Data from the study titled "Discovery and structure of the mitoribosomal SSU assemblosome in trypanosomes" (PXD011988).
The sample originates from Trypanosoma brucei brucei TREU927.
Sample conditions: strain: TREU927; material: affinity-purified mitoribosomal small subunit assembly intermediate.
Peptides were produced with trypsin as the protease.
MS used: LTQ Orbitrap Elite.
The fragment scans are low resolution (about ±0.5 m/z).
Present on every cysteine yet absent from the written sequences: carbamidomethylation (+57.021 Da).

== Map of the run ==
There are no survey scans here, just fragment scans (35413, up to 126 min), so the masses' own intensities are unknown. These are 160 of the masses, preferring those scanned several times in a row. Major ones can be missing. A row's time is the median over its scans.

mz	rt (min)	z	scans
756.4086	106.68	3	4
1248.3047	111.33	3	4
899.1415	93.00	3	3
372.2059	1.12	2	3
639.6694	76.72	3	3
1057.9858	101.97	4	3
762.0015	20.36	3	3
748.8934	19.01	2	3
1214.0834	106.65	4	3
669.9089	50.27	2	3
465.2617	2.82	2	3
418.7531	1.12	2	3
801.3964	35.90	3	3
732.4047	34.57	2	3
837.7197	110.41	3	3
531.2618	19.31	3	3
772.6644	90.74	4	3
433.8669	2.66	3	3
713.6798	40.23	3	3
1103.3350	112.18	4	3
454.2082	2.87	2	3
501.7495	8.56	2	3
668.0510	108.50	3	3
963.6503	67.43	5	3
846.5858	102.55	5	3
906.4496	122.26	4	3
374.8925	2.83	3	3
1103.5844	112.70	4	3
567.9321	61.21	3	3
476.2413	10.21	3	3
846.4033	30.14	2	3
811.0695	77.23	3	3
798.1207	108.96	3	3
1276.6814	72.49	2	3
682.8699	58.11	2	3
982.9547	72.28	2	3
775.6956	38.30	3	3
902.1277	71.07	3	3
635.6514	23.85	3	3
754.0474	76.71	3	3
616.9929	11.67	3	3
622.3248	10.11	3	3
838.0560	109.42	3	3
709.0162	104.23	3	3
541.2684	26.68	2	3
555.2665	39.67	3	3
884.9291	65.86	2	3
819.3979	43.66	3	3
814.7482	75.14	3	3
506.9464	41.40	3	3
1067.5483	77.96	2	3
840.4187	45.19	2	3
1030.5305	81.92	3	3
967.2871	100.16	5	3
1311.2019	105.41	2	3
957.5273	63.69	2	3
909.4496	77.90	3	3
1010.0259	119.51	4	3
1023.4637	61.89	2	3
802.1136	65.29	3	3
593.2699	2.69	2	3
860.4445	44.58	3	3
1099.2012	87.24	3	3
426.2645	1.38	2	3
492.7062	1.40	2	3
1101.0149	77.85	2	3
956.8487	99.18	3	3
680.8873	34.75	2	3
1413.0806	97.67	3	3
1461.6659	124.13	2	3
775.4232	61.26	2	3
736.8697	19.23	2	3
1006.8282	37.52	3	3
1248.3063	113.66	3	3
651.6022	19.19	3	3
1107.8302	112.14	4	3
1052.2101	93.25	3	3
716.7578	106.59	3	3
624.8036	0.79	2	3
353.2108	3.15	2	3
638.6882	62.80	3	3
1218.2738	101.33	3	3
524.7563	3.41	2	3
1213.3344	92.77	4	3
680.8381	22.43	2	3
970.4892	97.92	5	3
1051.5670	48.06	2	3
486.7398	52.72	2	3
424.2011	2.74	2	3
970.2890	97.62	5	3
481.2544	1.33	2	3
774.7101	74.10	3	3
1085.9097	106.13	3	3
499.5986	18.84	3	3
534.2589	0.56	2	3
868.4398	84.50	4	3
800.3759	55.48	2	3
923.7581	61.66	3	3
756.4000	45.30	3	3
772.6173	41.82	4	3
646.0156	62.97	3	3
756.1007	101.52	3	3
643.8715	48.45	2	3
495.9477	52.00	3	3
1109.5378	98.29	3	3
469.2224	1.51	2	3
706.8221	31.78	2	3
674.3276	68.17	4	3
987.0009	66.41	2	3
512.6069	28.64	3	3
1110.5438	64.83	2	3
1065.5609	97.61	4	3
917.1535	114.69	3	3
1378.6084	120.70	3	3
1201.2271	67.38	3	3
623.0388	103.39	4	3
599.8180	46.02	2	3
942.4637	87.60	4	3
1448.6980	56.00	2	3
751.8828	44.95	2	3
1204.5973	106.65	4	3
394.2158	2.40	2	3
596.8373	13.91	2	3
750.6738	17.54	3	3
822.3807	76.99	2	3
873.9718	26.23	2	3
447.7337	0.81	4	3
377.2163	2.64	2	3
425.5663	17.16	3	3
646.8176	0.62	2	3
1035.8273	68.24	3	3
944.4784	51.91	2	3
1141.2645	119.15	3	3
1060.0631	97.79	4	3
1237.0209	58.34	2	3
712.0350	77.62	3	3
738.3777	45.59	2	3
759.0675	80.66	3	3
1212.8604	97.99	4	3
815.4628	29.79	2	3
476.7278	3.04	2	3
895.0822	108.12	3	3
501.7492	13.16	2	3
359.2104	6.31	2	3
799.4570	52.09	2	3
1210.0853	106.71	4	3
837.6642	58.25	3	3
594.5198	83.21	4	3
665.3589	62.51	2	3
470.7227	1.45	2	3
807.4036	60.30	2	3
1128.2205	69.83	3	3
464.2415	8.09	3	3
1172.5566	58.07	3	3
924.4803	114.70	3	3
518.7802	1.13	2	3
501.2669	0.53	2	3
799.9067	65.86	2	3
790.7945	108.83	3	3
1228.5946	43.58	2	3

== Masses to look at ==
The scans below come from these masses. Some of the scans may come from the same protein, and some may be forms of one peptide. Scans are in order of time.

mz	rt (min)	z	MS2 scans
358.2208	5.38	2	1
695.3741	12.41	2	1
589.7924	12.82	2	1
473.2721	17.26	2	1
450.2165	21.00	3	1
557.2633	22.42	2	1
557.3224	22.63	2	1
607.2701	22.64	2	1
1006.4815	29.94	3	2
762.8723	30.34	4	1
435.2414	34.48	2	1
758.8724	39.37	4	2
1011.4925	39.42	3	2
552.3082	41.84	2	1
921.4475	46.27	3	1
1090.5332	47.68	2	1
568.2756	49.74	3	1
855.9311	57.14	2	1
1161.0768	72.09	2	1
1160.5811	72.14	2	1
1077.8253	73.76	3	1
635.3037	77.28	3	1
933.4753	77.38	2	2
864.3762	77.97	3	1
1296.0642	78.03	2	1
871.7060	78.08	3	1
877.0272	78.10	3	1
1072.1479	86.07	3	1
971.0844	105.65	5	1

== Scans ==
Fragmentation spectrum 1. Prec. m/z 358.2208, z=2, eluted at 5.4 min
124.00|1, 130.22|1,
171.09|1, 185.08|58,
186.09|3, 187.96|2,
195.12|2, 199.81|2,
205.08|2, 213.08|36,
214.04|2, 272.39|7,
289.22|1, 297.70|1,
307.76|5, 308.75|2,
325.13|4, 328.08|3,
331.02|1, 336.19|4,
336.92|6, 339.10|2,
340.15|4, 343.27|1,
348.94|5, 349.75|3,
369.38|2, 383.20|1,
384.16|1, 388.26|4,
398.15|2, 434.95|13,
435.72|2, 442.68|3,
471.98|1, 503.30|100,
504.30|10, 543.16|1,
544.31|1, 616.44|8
Proposed sequence: VIDVAAK
Conf.: very high
Peak labels: y4 (388.26) | y5 (503.30) | y6 (616.44) | b2 (213.08) | b3 (328.08) | a2 (185.08) | y5 M+1 (504.30)

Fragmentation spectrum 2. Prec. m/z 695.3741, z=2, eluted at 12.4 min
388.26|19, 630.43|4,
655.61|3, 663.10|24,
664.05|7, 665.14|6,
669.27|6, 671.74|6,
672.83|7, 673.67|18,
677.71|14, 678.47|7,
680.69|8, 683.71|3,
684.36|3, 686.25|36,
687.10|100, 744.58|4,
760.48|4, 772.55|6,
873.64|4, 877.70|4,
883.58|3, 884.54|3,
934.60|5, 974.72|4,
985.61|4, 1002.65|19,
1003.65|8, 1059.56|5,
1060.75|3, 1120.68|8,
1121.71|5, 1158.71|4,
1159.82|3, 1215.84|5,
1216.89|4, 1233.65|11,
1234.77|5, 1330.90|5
Proposed sequence: RISVSSAATEGVGR
Conf.: very high
Peak labels: y4 (388.26) | y8 (760.48) | y10 (934.60) | y12 (1120.68) | y13 (1233.65) | b6 (630.43) | b8 (772.55) | b9 (873.64) | b10 (1002.65) | b11 (1059.56) | b12 (1158.71) | b7-NH3 (684.36) | b10-NH3 (985.61) | a8 (744.58) | a10 (974.72) | prec-H2O++ (686.25) | b10 M+1 (1003.65) | b11 M+1 (1060.75) | y12 M+1 (1121.71) | b12 M+1 (1159.82) | y13 M+1 (1234.77)

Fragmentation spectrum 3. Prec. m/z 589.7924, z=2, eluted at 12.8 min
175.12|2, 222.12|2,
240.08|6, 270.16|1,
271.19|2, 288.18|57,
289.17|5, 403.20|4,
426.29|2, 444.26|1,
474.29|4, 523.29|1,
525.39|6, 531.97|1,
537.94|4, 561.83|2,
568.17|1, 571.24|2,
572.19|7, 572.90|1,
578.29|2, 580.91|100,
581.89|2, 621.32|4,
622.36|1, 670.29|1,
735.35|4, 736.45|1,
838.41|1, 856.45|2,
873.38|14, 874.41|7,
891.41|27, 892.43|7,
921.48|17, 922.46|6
Proposed sequence: EKGENFADLR
Conf.: very high
Peak labels: y1 (175.12) | y2 (288.18) | y3 (403.20) | y4 (474.29) | y5 (621.32) | y6 (735.35) | y8 (921.48) | y9++ (525.39) | b8 (891.41) | y2-NH3 (271.19) | b2-H2O (240.08) | b8-H2O (873.38) | prec-H2O++ (580.91) | y5 M+1 (622.36) | y6 M+1 (736.45) | b8 M+1 (892.43) | y8 M+1 (922.46)

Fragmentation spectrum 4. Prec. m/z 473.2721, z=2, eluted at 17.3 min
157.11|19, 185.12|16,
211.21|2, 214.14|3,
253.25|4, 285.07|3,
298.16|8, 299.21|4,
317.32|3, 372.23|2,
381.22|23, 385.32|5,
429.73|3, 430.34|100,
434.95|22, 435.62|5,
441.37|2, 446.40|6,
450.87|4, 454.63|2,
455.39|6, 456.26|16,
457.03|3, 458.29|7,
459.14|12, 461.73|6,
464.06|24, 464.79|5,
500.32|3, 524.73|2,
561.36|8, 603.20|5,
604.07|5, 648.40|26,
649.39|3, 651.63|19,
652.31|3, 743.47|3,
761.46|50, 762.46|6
Proposed sequence: AIISDGTIR
Conf.: very high
Peak labels: y4 (446.40) | y5 (561.36) | y6 (648.40) | y7 (761.46) | y7++ (381.22) | b2 (185.12) | b3 (298.16) | b4 (385.32) | b5 (500.32) | a2 or y1-H2O (157.11) | y6 M+1 (649.39) | y7 M+1 (762.46)

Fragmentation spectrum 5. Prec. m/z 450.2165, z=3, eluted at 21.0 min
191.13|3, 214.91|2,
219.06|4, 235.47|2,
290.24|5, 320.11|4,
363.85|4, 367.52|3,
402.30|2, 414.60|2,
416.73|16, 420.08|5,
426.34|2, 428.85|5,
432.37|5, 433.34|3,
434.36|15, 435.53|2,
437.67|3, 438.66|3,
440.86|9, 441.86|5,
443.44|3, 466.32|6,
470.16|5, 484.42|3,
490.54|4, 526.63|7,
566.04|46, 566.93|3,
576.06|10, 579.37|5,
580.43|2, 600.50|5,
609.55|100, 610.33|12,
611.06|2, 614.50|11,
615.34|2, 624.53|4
Proposed sequence: MSYEYQMLRK
Conf.: low
Peak labels: y7++ (484.42) | y8++ (566.04) | y9++ (609.55) | b2 (219.06) | a2 (191.13)

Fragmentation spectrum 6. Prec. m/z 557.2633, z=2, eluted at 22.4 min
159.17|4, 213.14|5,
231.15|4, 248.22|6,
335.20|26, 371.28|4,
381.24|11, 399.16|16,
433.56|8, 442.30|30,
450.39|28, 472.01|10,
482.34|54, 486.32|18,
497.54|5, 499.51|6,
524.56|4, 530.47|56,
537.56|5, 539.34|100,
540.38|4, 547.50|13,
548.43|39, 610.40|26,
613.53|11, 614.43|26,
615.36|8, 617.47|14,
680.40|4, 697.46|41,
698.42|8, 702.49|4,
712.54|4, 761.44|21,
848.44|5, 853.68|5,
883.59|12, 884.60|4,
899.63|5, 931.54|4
Proposed sequence: ETWSQFSTK
Conf.: very high
Peak labels: y2 (248.22) | y3 (335.20) | y4 (482.34) | y5 (610.40) | y6 (697.46) | y7 (883.59) | y7++ (442.30) | b2 (231.15) | y6-NH3 (680.40) | b2-H2O (213.14) | b3-H2O (399.16) | b4-H2O (486.32) | b5-H2O (614.43) | b6-H2O (761.44) | b7-H2O (848.44) | prec-H2O++ (548.43) | imm(W) (159.17) | y6 M+1 (698.42) | y7 M+1 (884.60)

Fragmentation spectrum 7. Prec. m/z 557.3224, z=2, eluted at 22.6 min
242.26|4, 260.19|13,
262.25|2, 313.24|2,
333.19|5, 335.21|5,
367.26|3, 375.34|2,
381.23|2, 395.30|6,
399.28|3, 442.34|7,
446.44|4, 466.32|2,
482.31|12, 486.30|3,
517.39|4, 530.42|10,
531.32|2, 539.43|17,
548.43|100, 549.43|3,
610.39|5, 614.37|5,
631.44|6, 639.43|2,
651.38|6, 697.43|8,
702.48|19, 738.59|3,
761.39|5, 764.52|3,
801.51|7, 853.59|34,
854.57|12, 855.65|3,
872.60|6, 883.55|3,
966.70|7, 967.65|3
Proposed sequence: QLAVANAIASR
Conf.: very high
Peak labels: y2 (262.25) | y3 (333.19) | y4 (446.44) | y5 (517.39) | y6 (631.44) | y7 (702.48) | y8 (801.51) | y9 (872.60) | b2 (242.26) | b3 (313.24) | y6-NH3 (614.37) | b4-NH3 (395.30) | b5-NH3 (466.32) | b7-NH3 (651.38) | b8-NH3 (764.52) | prec-H2O++ (548.43)

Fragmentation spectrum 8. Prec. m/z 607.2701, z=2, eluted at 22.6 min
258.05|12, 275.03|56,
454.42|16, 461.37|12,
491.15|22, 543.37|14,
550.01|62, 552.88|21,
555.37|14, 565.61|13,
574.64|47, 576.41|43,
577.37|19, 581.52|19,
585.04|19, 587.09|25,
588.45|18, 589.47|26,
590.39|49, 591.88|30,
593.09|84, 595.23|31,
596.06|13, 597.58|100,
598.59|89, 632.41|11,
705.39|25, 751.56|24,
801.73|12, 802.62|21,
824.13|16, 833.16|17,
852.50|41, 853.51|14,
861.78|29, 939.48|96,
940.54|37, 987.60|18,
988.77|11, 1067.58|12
Proposed sequence: NCSFEGCVLK
Conf.: very high
Peak labels: y5 (576.41) | y6 (705.39) | y7 (852.50) | y8 (939.48) | b2 (275.03) | b9 (1067.58) | y8-H2O++ (461.37) | b2-NH3 (258.05) | b4-H2O (491.15) | y5 M+1 (577.37) | y7 M+1 (853.51) | y8 M+1 (940.54)

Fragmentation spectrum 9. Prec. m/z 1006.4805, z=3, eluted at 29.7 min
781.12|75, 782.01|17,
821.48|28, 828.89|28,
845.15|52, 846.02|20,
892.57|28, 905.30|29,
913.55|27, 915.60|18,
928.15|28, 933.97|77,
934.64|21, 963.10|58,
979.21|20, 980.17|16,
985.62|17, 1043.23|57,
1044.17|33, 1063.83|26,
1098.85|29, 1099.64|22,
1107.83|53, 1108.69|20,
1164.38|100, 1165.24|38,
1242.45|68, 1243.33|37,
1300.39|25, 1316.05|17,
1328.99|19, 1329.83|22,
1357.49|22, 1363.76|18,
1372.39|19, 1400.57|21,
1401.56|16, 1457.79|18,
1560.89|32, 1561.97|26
Proposed sequence: MSSGGDGVLEGAMHKPGESGLQAGSSTTIAGK
Conf.: high
Peak labels: y9 (821.48) | y10 (892.57) | y17 (1560.89) | y17++ (781.12) | y18++ (845.15) | y19++ (913.55) | y20++ (979.21) | y22++ (1043.23) | y23++ (1107.83) | y24++ (1164.38) | y26++ (1242.45) | y26+++ (828.89) | y30++ (1400.57) | y31+++ (963.10) | b14 (1329.83) | b15 (1457.79) | b22++ (1063.83) | b28++ (1316.05) | b29++ (1372.39) | y30+++ or b20-H2O++ (933.97) | y23-H2O++ or b23++ (1098.85) | y17 M+1 (1561.97)

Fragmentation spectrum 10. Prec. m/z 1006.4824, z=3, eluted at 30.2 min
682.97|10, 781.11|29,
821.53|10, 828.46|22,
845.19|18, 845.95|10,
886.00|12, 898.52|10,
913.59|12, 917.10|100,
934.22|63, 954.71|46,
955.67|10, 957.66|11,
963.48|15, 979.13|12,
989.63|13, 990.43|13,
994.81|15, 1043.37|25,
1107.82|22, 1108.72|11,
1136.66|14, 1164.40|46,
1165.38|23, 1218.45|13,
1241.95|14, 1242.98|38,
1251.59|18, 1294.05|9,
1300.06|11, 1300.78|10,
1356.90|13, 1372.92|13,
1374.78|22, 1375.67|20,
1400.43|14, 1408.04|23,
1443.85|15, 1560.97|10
Same precursor as scan 9. The peaks in common include scan 9's y17, y17++, y18++, y19++, y20++, y23++, y24++ and y30++.
Proposed sequence: MSSGGDGVLEGAMHKPGESGLQAGSSTTIAGK
Conf.: high
Peak labels: y9 (821.53) | y17 (1560.97) | y17++ (781.11) | y18++ (845.19) | y19++ (913.59) | y20++ (979.13) | y23++ (1107.82) | y24++ (1164.40) | y26++ (1241.95) | y27++ (1300.06) | y28+++ (886.00) | y29++ (1356.90) | y30++ (1400.43) | y31++ (1443.85) | b30++ (1408.04) | y30+++ or b20-H2O++ (934.22) | y22++ or b12-H2O (1043.37)

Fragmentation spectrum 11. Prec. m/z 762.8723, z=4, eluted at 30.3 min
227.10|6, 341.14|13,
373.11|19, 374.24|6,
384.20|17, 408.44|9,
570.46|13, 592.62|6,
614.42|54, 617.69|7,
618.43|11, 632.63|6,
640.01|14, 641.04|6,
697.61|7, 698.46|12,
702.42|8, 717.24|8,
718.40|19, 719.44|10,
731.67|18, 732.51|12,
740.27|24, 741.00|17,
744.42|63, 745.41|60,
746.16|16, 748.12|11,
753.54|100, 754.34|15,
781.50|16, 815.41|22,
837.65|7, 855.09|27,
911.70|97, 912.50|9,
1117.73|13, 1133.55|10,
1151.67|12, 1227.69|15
Proposed sequence: NREEPARLPTNPADM[+15.9949]IPEGEPDTLNQK
Conf.: high
Peak labels: y6 (718.40) | y7 (815.41) | y7++ (408.44) | y11 (1227.69) | y11++ (614.42) | y13++ (744.42) | y15++ (837.65) | b6 (697.61) | b11++ (640.01) | b14++ (781.50) | b15++ (855.09) | b15+++ (570.46) | b16++ (911.70) | b19+++ (702.42) | b20++ (1117.73) | y6 M+1 (719.44)

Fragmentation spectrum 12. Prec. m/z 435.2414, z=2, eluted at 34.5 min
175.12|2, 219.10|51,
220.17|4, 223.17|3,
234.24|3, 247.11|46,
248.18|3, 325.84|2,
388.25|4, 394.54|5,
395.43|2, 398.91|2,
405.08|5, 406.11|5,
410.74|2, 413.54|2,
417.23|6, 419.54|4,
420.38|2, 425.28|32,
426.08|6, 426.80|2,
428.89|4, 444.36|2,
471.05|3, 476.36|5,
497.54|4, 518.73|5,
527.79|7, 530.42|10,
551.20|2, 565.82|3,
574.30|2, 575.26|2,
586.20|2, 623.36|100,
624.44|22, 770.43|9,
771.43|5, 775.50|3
Proposed sequence: VFFELSK
Conf.: high
Peak labels: y2 (234.24) | y4 (476.36) | y5 (623.36) | y6 (770.43) | b2 (247.11) | a2 (219.10) | y5 M+1 (624.44) | y6 M+1 (771.43)

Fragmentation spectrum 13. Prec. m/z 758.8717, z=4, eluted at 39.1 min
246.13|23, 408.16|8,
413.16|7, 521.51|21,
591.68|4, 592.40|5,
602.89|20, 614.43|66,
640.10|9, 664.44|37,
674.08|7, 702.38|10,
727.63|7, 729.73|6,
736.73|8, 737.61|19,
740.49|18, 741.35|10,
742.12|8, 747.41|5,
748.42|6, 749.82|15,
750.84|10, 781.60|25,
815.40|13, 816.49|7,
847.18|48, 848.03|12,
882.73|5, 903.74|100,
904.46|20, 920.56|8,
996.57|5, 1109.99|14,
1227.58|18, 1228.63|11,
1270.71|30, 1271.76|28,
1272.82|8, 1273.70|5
Relative to scan 11, this peptide measures about 16.00 Da lighter. Recurring here: scan 11's b11++, b14++, y7, y7++, y11 and y11++. Moved by the same mass, divided by the ion's charge: that scan's b15++ to 847.18, b16++ to 903.74, b20++ to 1109.99, y13++ to 736.73.
Proposed sequence: NREEPARLPTNPADMIPEGEPDTLNQK
Conf.: high
Peak labels: y7 (815.40) | y7++ (408.16) | y11 (1227.58) | y11++ (614.43) | y13++ (736.73) | b11++ (640.10) | b14++ (781.60) | b14+++ (521.51) | b15++ (847.18) | b16++ (903.74) | b16+++ (602.89) | b20++ (1109.99) | y7 M+1 (816.49) | y11 M+1 (1228.63)

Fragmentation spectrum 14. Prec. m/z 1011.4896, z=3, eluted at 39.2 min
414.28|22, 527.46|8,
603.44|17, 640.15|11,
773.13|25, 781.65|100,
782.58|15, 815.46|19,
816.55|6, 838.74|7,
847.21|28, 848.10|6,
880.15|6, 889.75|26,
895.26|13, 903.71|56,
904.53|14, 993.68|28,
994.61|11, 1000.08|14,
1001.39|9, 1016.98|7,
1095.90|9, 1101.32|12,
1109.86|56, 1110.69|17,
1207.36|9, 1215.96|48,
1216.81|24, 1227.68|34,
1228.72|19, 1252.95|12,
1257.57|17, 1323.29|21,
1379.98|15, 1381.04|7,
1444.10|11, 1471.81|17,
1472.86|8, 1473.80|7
The same neutral mass as scan 13, at another charge and at about the same time. Shared peaks include that scan's b11++, b14++, b15++, b16++, b20++, y7 and y11.
Proposed sequence: NREEPARLPTNPADMIPEGEPDTLNQK
Conf.: high
Peak labels: y5 (603.44) | y7 (815.46) | y9 (1001.39) | y11 (1227.68) | y13 (1471.81) | y23++ (1252.95) | b11++ (640.15) | b14++ (781.65) | b15++ (847.21) | b16++ (903.71) | b18++ (1016.98) | b20++ (1109.86) | b22++ (1215.96) | b25++ (1379.98) | b26++ (1444.10) | y7 M+1 (816.55) | y11 M+1 (1228.72) | y13 M+1 (1472.86)

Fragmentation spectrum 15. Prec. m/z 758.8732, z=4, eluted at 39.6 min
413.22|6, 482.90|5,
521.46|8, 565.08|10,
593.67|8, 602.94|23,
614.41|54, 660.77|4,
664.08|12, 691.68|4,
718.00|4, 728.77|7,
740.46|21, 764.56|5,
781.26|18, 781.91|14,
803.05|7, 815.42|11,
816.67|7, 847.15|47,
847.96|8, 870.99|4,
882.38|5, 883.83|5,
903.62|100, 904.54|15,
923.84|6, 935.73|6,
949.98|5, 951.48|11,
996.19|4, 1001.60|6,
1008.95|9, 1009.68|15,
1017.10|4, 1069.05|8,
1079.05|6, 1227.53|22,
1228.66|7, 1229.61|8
Same precursor as scan 13 and at about the same time. The peaks in common include scan 13's b14++, b14+++, b15++, b16++, b16+++, y7, y11 and y11++.
Proposed sequence: NREEPARLPTNPADMIPEGEPDTLNQK
Conf.: high
Peak labels: y7 (815.42) | y9 (1001.60) | y11 (1227.53) | y11++ (614.41) | b14++ (781.26) | b14+++ (521.46) | b15++ (847.15) | b15+++ (565.08) | b16++ (903.62) | b16+++ (602.94) | y11 M+1 (1228.66)

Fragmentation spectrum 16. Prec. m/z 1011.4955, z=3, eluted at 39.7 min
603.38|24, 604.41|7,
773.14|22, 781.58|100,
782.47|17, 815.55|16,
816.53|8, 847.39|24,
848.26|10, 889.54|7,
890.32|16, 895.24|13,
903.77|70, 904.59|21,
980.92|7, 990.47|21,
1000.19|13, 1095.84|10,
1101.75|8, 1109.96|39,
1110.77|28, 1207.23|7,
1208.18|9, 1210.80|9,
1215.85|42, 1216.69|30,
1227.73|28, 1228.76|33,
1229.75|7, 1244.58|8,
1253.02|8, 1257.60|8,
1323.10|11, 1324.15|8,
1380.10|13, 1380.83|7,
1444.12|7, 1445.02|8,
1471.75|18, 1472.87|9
Same neutral mass as scan 15, at another charge and at about the same time. Recurring here: that scan's b14++, b15++, b16++, y7 and y11.
Proposed sequence: NREEPARLPTNPADMIPEGEPDTLNQK
Conf.: high
Peak labels: y5 (603.38) | y7 (815.55) | y11 (1227.73) | y13 (1471.75) | y23++ (1253.02) | b14++ (781.58) | b15++ (847.39) | b16++ (903.77) | b20++ (1109.96) | b22++ (1215.85) | b24++ (1323.10) | b25++ (1380.10) | b26++ (1444.12) | y5 M+1 (604.41) | y7 M+1 (816.53) | y13 M+1 (1472.87)

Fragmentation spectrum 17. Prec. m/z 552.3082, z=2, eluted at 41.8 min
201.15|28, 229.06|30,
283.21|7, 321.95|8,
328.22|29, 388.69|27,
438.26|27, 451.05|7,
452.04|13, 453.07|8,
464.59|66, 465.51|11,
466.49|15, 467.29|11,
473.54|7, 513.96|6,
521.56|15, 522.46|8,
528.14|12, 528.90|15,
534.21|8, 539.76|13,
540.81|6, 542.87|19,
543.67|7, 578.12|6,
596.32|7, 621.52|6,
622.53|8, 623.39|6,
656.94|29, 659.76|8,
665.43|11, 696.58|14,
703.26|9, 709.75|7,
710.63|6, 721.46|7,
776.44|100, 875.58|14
Proposed sequence: DIVPVIEYR
Conf.: low
Peak labels: y3 (467.29) | y6 (776.44) | y6++ (388.69) | y7 (875.58) | y7++ (438.26) | b2 (229.06) | b3 (328.22) | a2 (201.15)

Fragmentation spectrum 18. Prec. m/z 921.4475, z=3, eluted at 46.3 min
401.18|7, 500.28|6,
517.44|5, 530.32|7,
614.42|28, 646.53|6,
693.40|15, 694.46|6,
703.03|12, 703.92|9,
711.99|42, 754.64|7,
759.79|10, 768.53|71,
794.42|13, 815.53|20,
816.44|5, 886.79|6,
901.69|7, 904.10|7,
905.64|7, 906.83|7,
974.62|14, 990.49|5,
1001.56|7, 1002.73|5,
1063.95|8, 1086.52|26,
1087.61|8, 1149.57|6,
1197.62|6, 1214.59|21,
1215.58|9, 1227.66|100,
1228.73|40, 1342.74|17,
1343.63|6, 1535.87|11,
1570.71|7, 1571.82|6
Relative to scan 14, this peptide measures about 270.13 Da lighter. Shared peaks include scan 14's y7, y9 and y11. Moved by the same mass, divided by the ion's charge: scan 14's b14++ to 646.53 (b12++ here), b15++ to 711.99 (b13++ here), b16++ to 768.53 (b14++ here), b20++ to 974.62 (b18++ here).
Proposed sequence: EEPARLPTNPADMIPEGEPDTLNQK
Conf.: high
Peak labels: y7 (815.53) | y9 (1001.56) | y11 (1227.66) | y11++ (614.42) | b12++ (646.53) | b13++ (711.99) | b14 (1535.87) | b14++ (768.53) | b18++ (974.62) | b9-H2O (990.49) | b13-H2O++ (703.03) | b14-H2O++ or b14-NH3++ (759.79) | y7 M+1 (816.44) | y9 M+1 (1002.73) | y11 M+1 (1228.73)

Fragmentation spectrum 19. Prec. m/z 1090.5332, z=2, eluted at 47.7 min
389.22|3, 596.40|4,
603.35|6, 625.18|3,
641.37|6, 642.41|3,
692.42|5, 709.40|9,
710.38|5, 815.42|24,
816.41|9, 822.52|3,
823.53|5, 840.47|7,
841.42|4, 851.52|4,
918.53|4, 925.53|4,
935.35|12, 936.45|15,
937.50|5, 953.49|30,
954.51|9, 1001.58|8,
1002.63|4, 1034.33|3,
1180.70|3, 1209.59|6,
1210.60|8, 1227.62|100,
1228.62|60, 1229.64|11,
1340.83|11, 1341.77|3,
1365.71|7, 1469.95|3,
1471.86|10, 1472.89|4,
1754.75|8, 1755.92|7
Against scan 18, this peptide measures about 582.27 Da lighter. Shared peaks include that scan's y7, y9 and y11. Moved by the same mass: scan 18's b14 to 953.49 (b9 here).
Proposed sequence: LPTNPADMIPEGEPDTLNQK
Conf.: very high
Peak labels: y3 (389.22) | y5 (603.35) | y7 (815.42) | y9 (1001.58) | y11 (1227.62) | y12 (1340.83) | y13 (1471.86) | y16 (1754.75) | y19++ (1034.33) | b7 (709.40) | b8 (840.47) | b9 (953.49) | b13 (1365.71) | y11-H2O (1209.59) | y11-NH3 (1210.60) | b7-NH3 (692.42) | b8-H2O (822.52) | b8-NH3 (823.53) | b9-NH3 (936.45) | a9 (925.53) | y17++ or b9-H2O (935.35) | b7 M+1 (710.38) | y7 M+1 (816.41) | b8 M+1 (841.42) | b9-NH3 M+1 (937.50) | b9 M+1 (954.51) | y9 M+1 (1002.63) | y11 M+1 (1228.62) | y12 M+1 (1341.77) | y13 M+1 (1472.89) | y16 M+1 (1755.92)

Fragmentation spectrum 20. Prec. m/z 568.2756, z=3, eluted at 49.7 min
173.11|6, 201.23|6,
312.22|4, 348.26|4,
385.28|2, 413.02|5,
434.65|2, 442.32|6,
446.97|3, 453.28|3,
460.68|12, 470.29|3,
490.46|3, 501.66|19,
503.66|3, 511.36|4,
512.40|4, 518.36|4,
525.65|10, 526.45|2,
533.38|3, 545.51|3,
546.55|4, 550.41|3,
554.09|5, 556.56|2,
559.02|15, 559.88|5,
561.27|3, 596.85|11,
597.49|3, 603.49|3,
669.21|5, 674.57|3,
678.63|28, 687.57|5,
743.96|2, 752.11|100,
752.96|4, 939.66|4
Proposed sequence: SLFYAAAFHNCVFR
Conf.: high
Peak labels: y7++ (490.46) | y8++ (525.65) | y10++ (596.85) | y11++ (678.63) | y12++ (752.11) | y12+++ (501.66) | b2 (201.23) | b4 (511.36) | a2 (173.11)

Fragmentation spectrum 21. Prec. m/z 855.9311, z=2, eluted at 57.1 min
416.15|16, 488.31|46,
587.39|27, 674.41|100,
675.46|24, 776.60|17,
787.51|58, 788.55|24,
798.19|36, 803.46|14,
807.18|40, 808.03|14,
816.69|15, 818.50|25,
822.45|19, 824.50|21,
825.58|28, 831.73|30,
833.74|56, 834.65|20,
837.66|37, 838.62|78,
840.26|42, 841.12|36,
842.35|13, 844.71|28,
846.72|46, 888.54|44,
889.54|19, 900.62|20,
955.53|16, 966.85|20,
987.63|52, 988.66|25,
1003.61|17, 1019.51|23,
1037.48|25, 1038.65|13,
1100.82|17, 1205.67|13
Proposed sequence: CDFSTLSLLSVQANR
Conf.: very high
Peak labels: y4 (488.31) | y5 (587.39) | y6 (674.41) | y7 (787.51) | y8 (900.62) | y9 (987.63) | y10 (1100.82) | b9 (1037.48) | b9-H2O (1019.51) | b11-H2O (1205.67) | prec-H2O++ (846.72) | y6 M+1 (675.46) | y7 M+1 (788.55) | y9 M+1 (988.66) | b9 M+1 (1038.65)

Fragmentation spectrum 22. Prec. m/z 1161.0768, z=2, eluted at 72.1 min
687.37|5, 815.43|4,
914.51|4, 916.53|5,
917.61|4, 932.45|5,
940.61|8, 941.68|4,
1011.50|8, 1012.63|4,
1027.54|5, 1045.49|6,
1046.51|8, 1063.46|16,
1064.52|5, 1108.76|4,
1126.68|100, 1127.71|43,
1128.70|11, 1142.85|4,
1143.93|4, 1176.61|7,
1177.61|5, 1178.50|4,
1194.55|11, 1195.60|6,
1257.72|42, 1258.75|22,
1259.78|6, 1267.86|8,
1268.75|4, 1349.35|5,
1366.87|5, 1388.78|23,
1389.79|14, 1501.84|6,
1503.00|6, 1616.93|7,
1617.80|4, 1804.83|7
Proposed sequence: GNVSASSTDLMMPLTQAVQELK selected as M+1
Conf.: high
Peak labels: y7 (815.43) | y8 (916.53) | y10 (1126.68) | y11 (1257.72) | y12 (1388.78) | y13 (1501.84) | y14 (1616.93) | y16 (1804.83) | b10 (932.45) | b11 (1063.46) | b12 (1194.55) | y10-H2O (1108.76) | b10-H2O (914.51) | b11-H2O (1045.49) | b11-NH3 (1046.51) | b12-H2O (1176.61) | b11 M+1 (1064.52) | y10 M+1 (1127.71) | b12 M+1 (1195.60) | y11 M+1 (1258.75) | y12 M+1 (1389.79) | y13 M+1 (1503.00) | y14 M+1 (1617.80)

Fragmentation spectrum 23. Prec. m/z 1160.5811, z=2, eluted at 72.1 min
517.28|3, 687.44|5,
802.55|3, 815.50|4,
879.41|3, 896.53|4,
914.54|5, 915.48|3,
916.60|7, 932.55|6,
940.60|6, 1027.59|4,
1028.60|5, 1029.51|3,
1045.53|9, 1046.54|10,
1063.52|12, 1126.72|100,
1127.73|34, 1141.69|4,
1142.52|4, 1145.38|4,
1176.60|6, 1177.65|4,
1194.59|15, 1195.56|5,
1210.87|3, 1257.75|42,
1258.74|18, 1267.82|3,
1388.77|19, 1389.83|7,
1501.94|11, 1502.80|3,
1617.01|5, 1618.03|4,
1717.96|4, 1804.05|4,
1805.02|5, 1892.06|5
Proposed sequence: GNVSASSTDLMMPLTQAVQELK
Conf.: very high
Peak labels: y4 (517.28) | y7 (815.50) | y8 (916.60) | y10 (1126.72) | y11 (1257.75) | y12 (1388.77) | y13 (1501.94) | y14 (1617.01) | y15 (1717.96) | y16 (1805.02) | y17 (1892.06) | b10 (932.55) | b11 (1063.52) | b12 (1194.59) | b18 (1804.05) | b10-H2O (914.54) | b11-H2O (1045.53) | b11-NH3 (1046.54) | b12-H2O (1176.60) | y10 M+1 (1127.73) | b12 M+1 (1195.56) | y11 M+1 (1258.74) | y12 M+1 (1389.83) | y13 M+1 (1502.80) | y14 M+1 (1618.03)

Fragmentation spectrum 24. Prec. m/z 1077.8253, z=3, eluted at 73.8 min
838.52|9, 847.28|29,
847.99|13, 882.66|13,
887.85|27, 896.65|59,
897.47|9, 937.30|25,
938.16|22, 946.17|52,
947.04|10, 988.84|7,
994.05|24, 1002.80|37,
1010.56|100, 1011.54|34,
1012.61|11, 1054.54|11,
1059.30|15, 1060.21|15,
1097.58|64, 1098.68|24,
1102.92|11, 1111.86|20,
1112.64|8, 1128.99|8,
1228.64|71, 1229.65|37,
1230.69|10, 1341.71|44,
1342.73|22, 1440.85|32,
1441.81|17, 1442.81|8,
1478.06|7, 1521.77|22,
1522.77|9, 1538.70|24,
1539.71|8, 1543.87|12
Proposed sequence: QWAVRDDFCDMNPGVVIMSPSMQAAFMK
Conf.: high
Peak labels: y9 (1010.56) | y10 (1097.58) | y11 (1228.64) | y12 (1341.71) | y13 (1440.85) | b12 (1538.70) | b15++ (896.65) | b16++ (946.17) | b17++ (1002.80) | b19++ (1111.86) | b26++ (1478.06) | b14++ or y16++ (847.28) | y9 M+1 (1011.54) | y10 M+1 (1098.68) | y11 M+1 (1229.65) | y12 M+1 (1342.73) | y13 M+1 (1441.81) | b12 M+1 (1539.71)

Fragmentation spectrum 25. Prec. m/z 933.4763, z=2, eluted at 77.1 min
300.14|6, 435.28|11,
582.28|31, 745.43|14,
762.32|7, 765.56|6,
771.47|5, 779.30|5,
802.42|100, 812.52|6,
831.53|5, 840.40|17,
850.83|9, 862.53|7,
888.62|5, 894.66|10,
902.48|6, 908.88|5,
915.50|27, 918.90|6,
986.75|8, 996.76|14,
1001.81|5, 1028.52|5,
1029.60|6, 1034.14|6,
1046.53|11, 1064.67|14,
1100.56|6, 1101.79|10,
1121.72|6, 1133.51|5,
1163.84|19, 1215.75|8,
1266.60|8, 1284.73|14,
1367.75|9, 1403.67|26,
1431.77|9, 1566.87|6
Proposed sequence: SVLYSTNDAIGYFLFR
Conf.: very high
Peak labels: y3 (435.28) | y4 (582.28) | y5 (745.43) | y6 (802.42) | y7 (915.50) | y8 (986.75) | y9 (1101.79) | y10 (1215.75) | y12 (1403.67) | y13 (1566.87) | y14++ (840.40) | b3 (300.14) | b7 (765.56) | b10 (1064.67) | b11 (1121.72) | b12 (1284.73) | b13 (1431.77) | y14-H2O++ (831.53) | b8-H2O (862.53) | b10-H2O (1046.53) | b12-H2O (1266.60)

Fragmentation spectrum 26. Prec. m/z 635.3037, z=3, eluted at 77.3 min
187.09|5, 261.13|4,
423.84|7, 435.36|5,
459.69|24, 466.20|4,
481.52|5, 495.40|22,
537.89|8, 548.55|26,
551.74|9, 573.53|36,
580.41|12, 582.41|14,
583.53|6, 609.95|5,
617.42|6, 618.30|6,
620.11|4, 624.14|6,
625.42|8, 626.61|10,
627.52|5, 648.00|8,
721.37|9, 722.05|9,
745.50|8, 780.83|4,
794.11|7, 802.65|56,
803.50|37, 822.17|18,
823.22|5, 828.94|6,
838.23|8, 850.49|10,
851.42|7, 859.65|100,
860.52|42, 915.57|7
Proposed sequence: not identified

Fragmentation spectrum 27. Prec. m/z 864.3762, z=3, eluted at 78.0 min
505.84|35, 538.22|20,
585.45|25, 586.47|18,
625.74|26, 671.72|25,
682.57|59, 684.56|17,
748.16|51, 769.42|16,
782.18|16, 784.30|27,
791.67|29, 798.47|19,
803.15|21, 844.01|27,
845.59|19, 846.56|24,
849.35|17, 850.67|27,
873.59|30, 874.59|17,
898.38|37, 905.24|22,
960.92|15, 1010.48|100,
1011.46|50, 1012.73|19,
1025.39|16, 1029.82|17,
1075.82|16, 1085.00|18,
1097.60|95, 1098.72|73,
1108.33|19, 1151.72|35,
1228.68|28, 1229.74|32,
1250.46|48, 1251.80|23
Compared with scan 24, this peptide measures about 640.35 Da lighter. Shared peaks include that scan's y9, y10 and y11. Moved by the same mass, divided by the ion's charge: that scan's b12 to 898.38 (b7 here), b16++ to 625.74 (b11++ here), b17++ to 682.57 (b12++ here), b19++ to 791.67 (b14++ here).
Proposed sequence: DDFCDMNPGVVIMSPSMQAAFMK
Conf.: high
Peak labels: y9 (1010.48) | y9++ (505.84) | y10 (1097.60) | y11 (1228.68) | y12++ (671.72) | b4 (538.22) | b6 (784.30) | b7 (898.38) | b11 (1250.46) | b11++ (625.74) | b12++ (682.57) | b13++ (748.16) | b14++ (791.67) | y22-H2O++ (1229.74) | y9 M+1 (1011.46) | y10 M+1 (1098.72)

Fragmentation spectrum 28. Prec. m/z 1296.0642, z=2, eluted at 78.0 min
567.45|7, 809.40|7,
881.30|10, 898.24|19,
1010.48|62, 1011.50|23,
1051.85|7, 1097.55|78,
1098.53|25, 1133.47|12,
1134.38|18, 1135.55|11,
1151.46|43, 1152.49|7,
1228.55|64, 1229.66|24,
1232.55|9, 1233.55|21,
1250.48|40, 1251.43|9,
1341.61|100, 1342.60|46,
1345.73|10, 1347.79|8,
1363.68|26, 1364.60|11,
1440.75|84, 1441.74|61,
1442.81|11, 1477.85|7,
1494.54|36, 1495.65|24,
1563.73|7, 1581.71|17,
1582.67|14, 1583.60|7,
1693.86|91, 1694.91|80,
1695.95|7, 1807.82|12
The same neutral mass as scan 27, in a different charge state and at about the same time. Recurring here: scan 27's b7, b11, y9, y10 and y11.
Proposed sequence: DDFCDMNPGVVIMSPSMQAAFMK
Conf.: high
Peak labels: y5 (567.45) | y9 (1010.48) | y10 (1097.55) | y11 (1228.55) | y12 (1341.61) | y13 (1440.75) | y16 (1693.86) | y17 (1807.82) | b7 (898.24) | b10 (1151.46) | b11 (1250.48) | b12 (1363.68) | b13 (1494.54) | b14 (1581.71) | y7-NH3 (809.40) | b7-NH3 (881.30) | b10-H2O (1133.47) | b10-NH3 (1134.38) | b11-H2O (1232.55) | b11-NH3 (1233.55) | b14-H2O (1563.73) | y9 M+1 (1011.50) | y10 M+1 (1098.53) | b10-NH3 M+1 (1135.55) | b10 M+1 (1152.49) | y11 M+1 (1229.66) | b11 M+1 (1251.43) | y12 M+1 (1342.60) | b12 M+1 (1364.60) | y13 M+1 (1441.74) | b13 M+1 (1495.65) | b14 M+1 (1582.67) | y16 M+1 (1694.91)

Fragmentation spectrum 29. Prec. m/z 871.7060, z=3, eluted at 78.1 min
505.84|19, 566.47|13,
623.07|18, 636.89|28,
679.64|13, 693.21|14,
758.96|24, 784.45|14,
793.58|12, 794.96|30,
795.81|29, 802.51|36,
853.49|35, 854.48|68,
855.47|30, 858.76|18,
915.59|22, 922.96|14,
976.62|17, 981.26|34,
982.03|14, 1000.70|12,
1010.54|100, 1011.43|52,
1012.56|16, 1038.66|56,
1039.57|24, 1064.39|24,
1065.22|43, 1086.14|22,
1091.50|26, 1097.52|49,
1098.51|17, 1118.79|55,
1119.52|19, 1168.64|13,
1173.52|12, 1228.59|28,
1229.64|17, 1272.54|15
Proposed sequence: not identified

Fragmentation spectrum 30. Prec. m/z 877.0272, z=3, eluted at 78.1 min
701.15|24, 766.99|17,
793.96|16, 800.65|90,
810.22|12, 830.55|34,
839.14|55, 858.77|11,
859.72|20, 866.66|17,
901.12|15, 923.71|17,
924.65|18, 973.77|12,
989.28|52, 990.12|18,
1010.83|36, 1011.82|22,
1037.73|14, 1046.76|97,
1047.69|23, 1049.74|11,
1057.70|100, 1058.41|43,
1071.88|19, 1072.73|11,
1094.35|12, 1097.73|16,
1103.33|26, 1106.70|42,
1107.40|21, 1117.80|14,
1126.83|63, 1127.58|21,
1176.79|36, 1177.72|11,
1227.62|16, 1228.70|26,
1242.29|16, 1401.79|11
Proposed sequence: no confident match

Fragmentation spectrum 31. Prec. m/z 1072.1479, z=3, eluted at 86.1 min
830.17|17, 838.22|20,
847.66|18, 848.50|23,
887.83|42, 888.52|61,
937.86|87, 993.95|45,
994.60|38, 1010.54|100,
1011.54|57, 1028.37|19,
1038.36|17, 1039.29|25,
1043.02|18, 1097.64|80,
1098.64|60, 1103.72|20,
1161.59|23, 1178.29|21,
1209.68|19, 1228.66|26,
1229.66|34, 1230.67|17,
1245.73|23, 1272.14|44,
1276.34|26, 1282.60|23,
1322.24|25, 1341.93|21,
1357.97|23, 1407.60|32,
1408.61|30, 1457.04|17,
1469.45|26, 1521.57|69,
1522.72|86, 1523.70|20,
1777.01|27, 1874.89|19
Relative to scan 24, this peptide measures about 17.03 Da lighter. Shared peaks include that scan's y9, y10, y11 and y12. Moved by the same mass, divided by the ion's charge: that scan's b12 to 1521.57, b15++ to 887.83, b16++ to 937.86, b17++ to 993.95, b26++ to 1469.45.
Proposed sequence: [-17.0265]-QWAVRDDFCDMNPGVVIMSPSMQAAFMK
Conf.: high
Peak labels: y9 (1010.54) | y10 (1097.64) | y11 (1228.66) | y12 (1341.93) | y16++ (847.66) | b9 (1161.59) | b10 (1276.34) | b11 (1407.60) | b12 (1521.57) | b15++ (887.83) | b16++ (937.86) | b17++ (993.95) | b26++ (1469.45) | y9 M+1 (1011.54) | y10 M+1 (1098.64) | b11 M+1 (1408.61)

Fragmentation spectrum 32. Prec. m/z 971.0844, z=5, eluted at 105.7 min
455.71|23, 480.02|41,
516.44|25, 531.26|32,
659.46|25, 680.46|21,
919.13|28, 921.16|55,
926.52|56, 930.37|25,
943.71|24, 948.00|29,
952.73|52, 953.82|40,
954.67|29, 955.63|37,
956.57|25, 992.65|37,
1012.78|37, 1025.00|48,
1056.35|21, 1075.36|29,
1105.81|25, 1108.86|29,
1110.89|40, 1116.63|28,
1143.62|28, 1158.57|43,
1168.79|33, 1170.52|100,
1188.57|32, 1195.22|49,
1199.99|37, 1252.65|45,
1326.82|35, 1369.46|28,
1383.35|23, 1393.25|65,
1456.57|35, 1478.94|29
Proposed sequence: unknown

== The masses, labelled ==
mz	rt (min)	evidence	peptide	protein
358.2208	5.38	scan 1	VIDVAAK	Methyltransferase (Q385R2)
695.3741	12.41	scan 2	RISVSSAATEGVGR	Tb07.27M11.500
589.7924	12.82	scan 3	EKGENFADLR	Methyltransferase (Q385R2)
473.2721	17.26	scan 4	AIISDGTIR	Tb07.27M11.500
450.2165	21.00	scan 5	MSYEYQMLRK (uncertain)	Methyltransferase (Q385R2), if the peptide is right
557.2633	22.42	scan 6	ETWSQFSTK	Methyltransferase (Q385R2)
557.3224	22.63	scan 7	QLAVANAIASR	Methyltransferase (Q385R2)
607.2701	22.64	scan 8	NCSFEGCVLK	Tb07.27M11.500
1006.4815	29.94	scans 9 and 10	MSSGGDGVLEGAMHKPGESGLQAGSSTTIAGK	Methyltransferase (Q385R2)
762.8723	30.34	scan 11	NREEPARLPTNPADM[+15.9949]IPEGEPDTLNQK	Methyltransferase (Q385R2)
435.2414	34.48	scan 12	VFFELSK	Methyltransferase (Q385R2)
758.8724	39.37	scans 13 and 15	NREEPARLPTNPADMIPEGEPDTLNQK	Methyltransferase (Q385R2)
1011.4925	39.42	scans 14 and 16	NREEPARLPTNPADMIPEGEPDTLNQK	Methyltransferase (Q385R2)
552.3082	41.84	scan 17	DIVPVIEYR (only a guess)	Methyltransferase (Q385R2), if the peptide is right
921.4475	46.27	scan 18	EEPARLPTNPADMIPEGEPDTLNQK	Methyltransferase (Q385R2)
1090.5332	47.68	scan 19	LPTNPADMIPEGEPDTLNQK	Methyltransferase (Q385R2)
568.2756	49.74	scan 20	SLFYAAAFHNCVFR	Tb07.27M11.500
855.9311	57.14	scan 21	CDFSTLSLLSVQANR	Tb07.27M11.500
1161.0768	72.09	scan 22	GNVSASSTDLMMPLTQAVQELK selected as M+1	Tb07.27M11.500
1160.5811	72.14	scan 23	GNVSASSTDLMMPLTQAVQELK	Tb07.27M11.500
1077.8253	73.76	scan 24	QWAVRDDFCDMNPGVVIMSPSMQAAFMK	Methyltransferase (Q385R2)
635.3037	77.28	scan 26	no label	-
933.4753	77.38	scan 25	SVLYSTNDAIGYFLFR	Methyltransferase (Q385R2)
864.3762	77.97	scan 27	DDFCDMNPGVVIMSPSMQAAFMK	Methyltransferase (Q385R2)
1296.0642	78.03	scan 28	DDFCDMNPGVVIMSPSMQAAFMK	Methyltransferase (Q385R2)
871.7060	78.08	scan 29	no label	-
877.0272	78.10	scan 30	no label	-
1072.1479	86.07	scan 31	[-17.0265]-QWAVRDDFCDMNPGVVIMSPSMQAAFMK	Methyltransferase (Q385R2)
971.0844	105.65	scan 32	no label	-

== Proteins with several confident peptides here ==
- Scans 1, 3, 6, 7, 9, 10, 11, 12, 13, 14, 15, 16, 18, 19, 24, 25, 27, 28 and 31: 12 peptides of Methyltransferase (Tb11.02.2710, Q385R2). These scans cover residues 38-78, 88-94, 114-141, 166-192, 201-210, 234-260 and 271-277 of its 1041 residues. Scans 5 and 17 may belong here too.
- Scans 2, 4, 8, 20, 21, 22 and 23: 6 peptides of Uncharacterized protein (Tb07.27M11.500, Q57WS3). These scans cover residues 105-126, 172-180, 192-206, 212-235 and 266-279 of its 328 residues.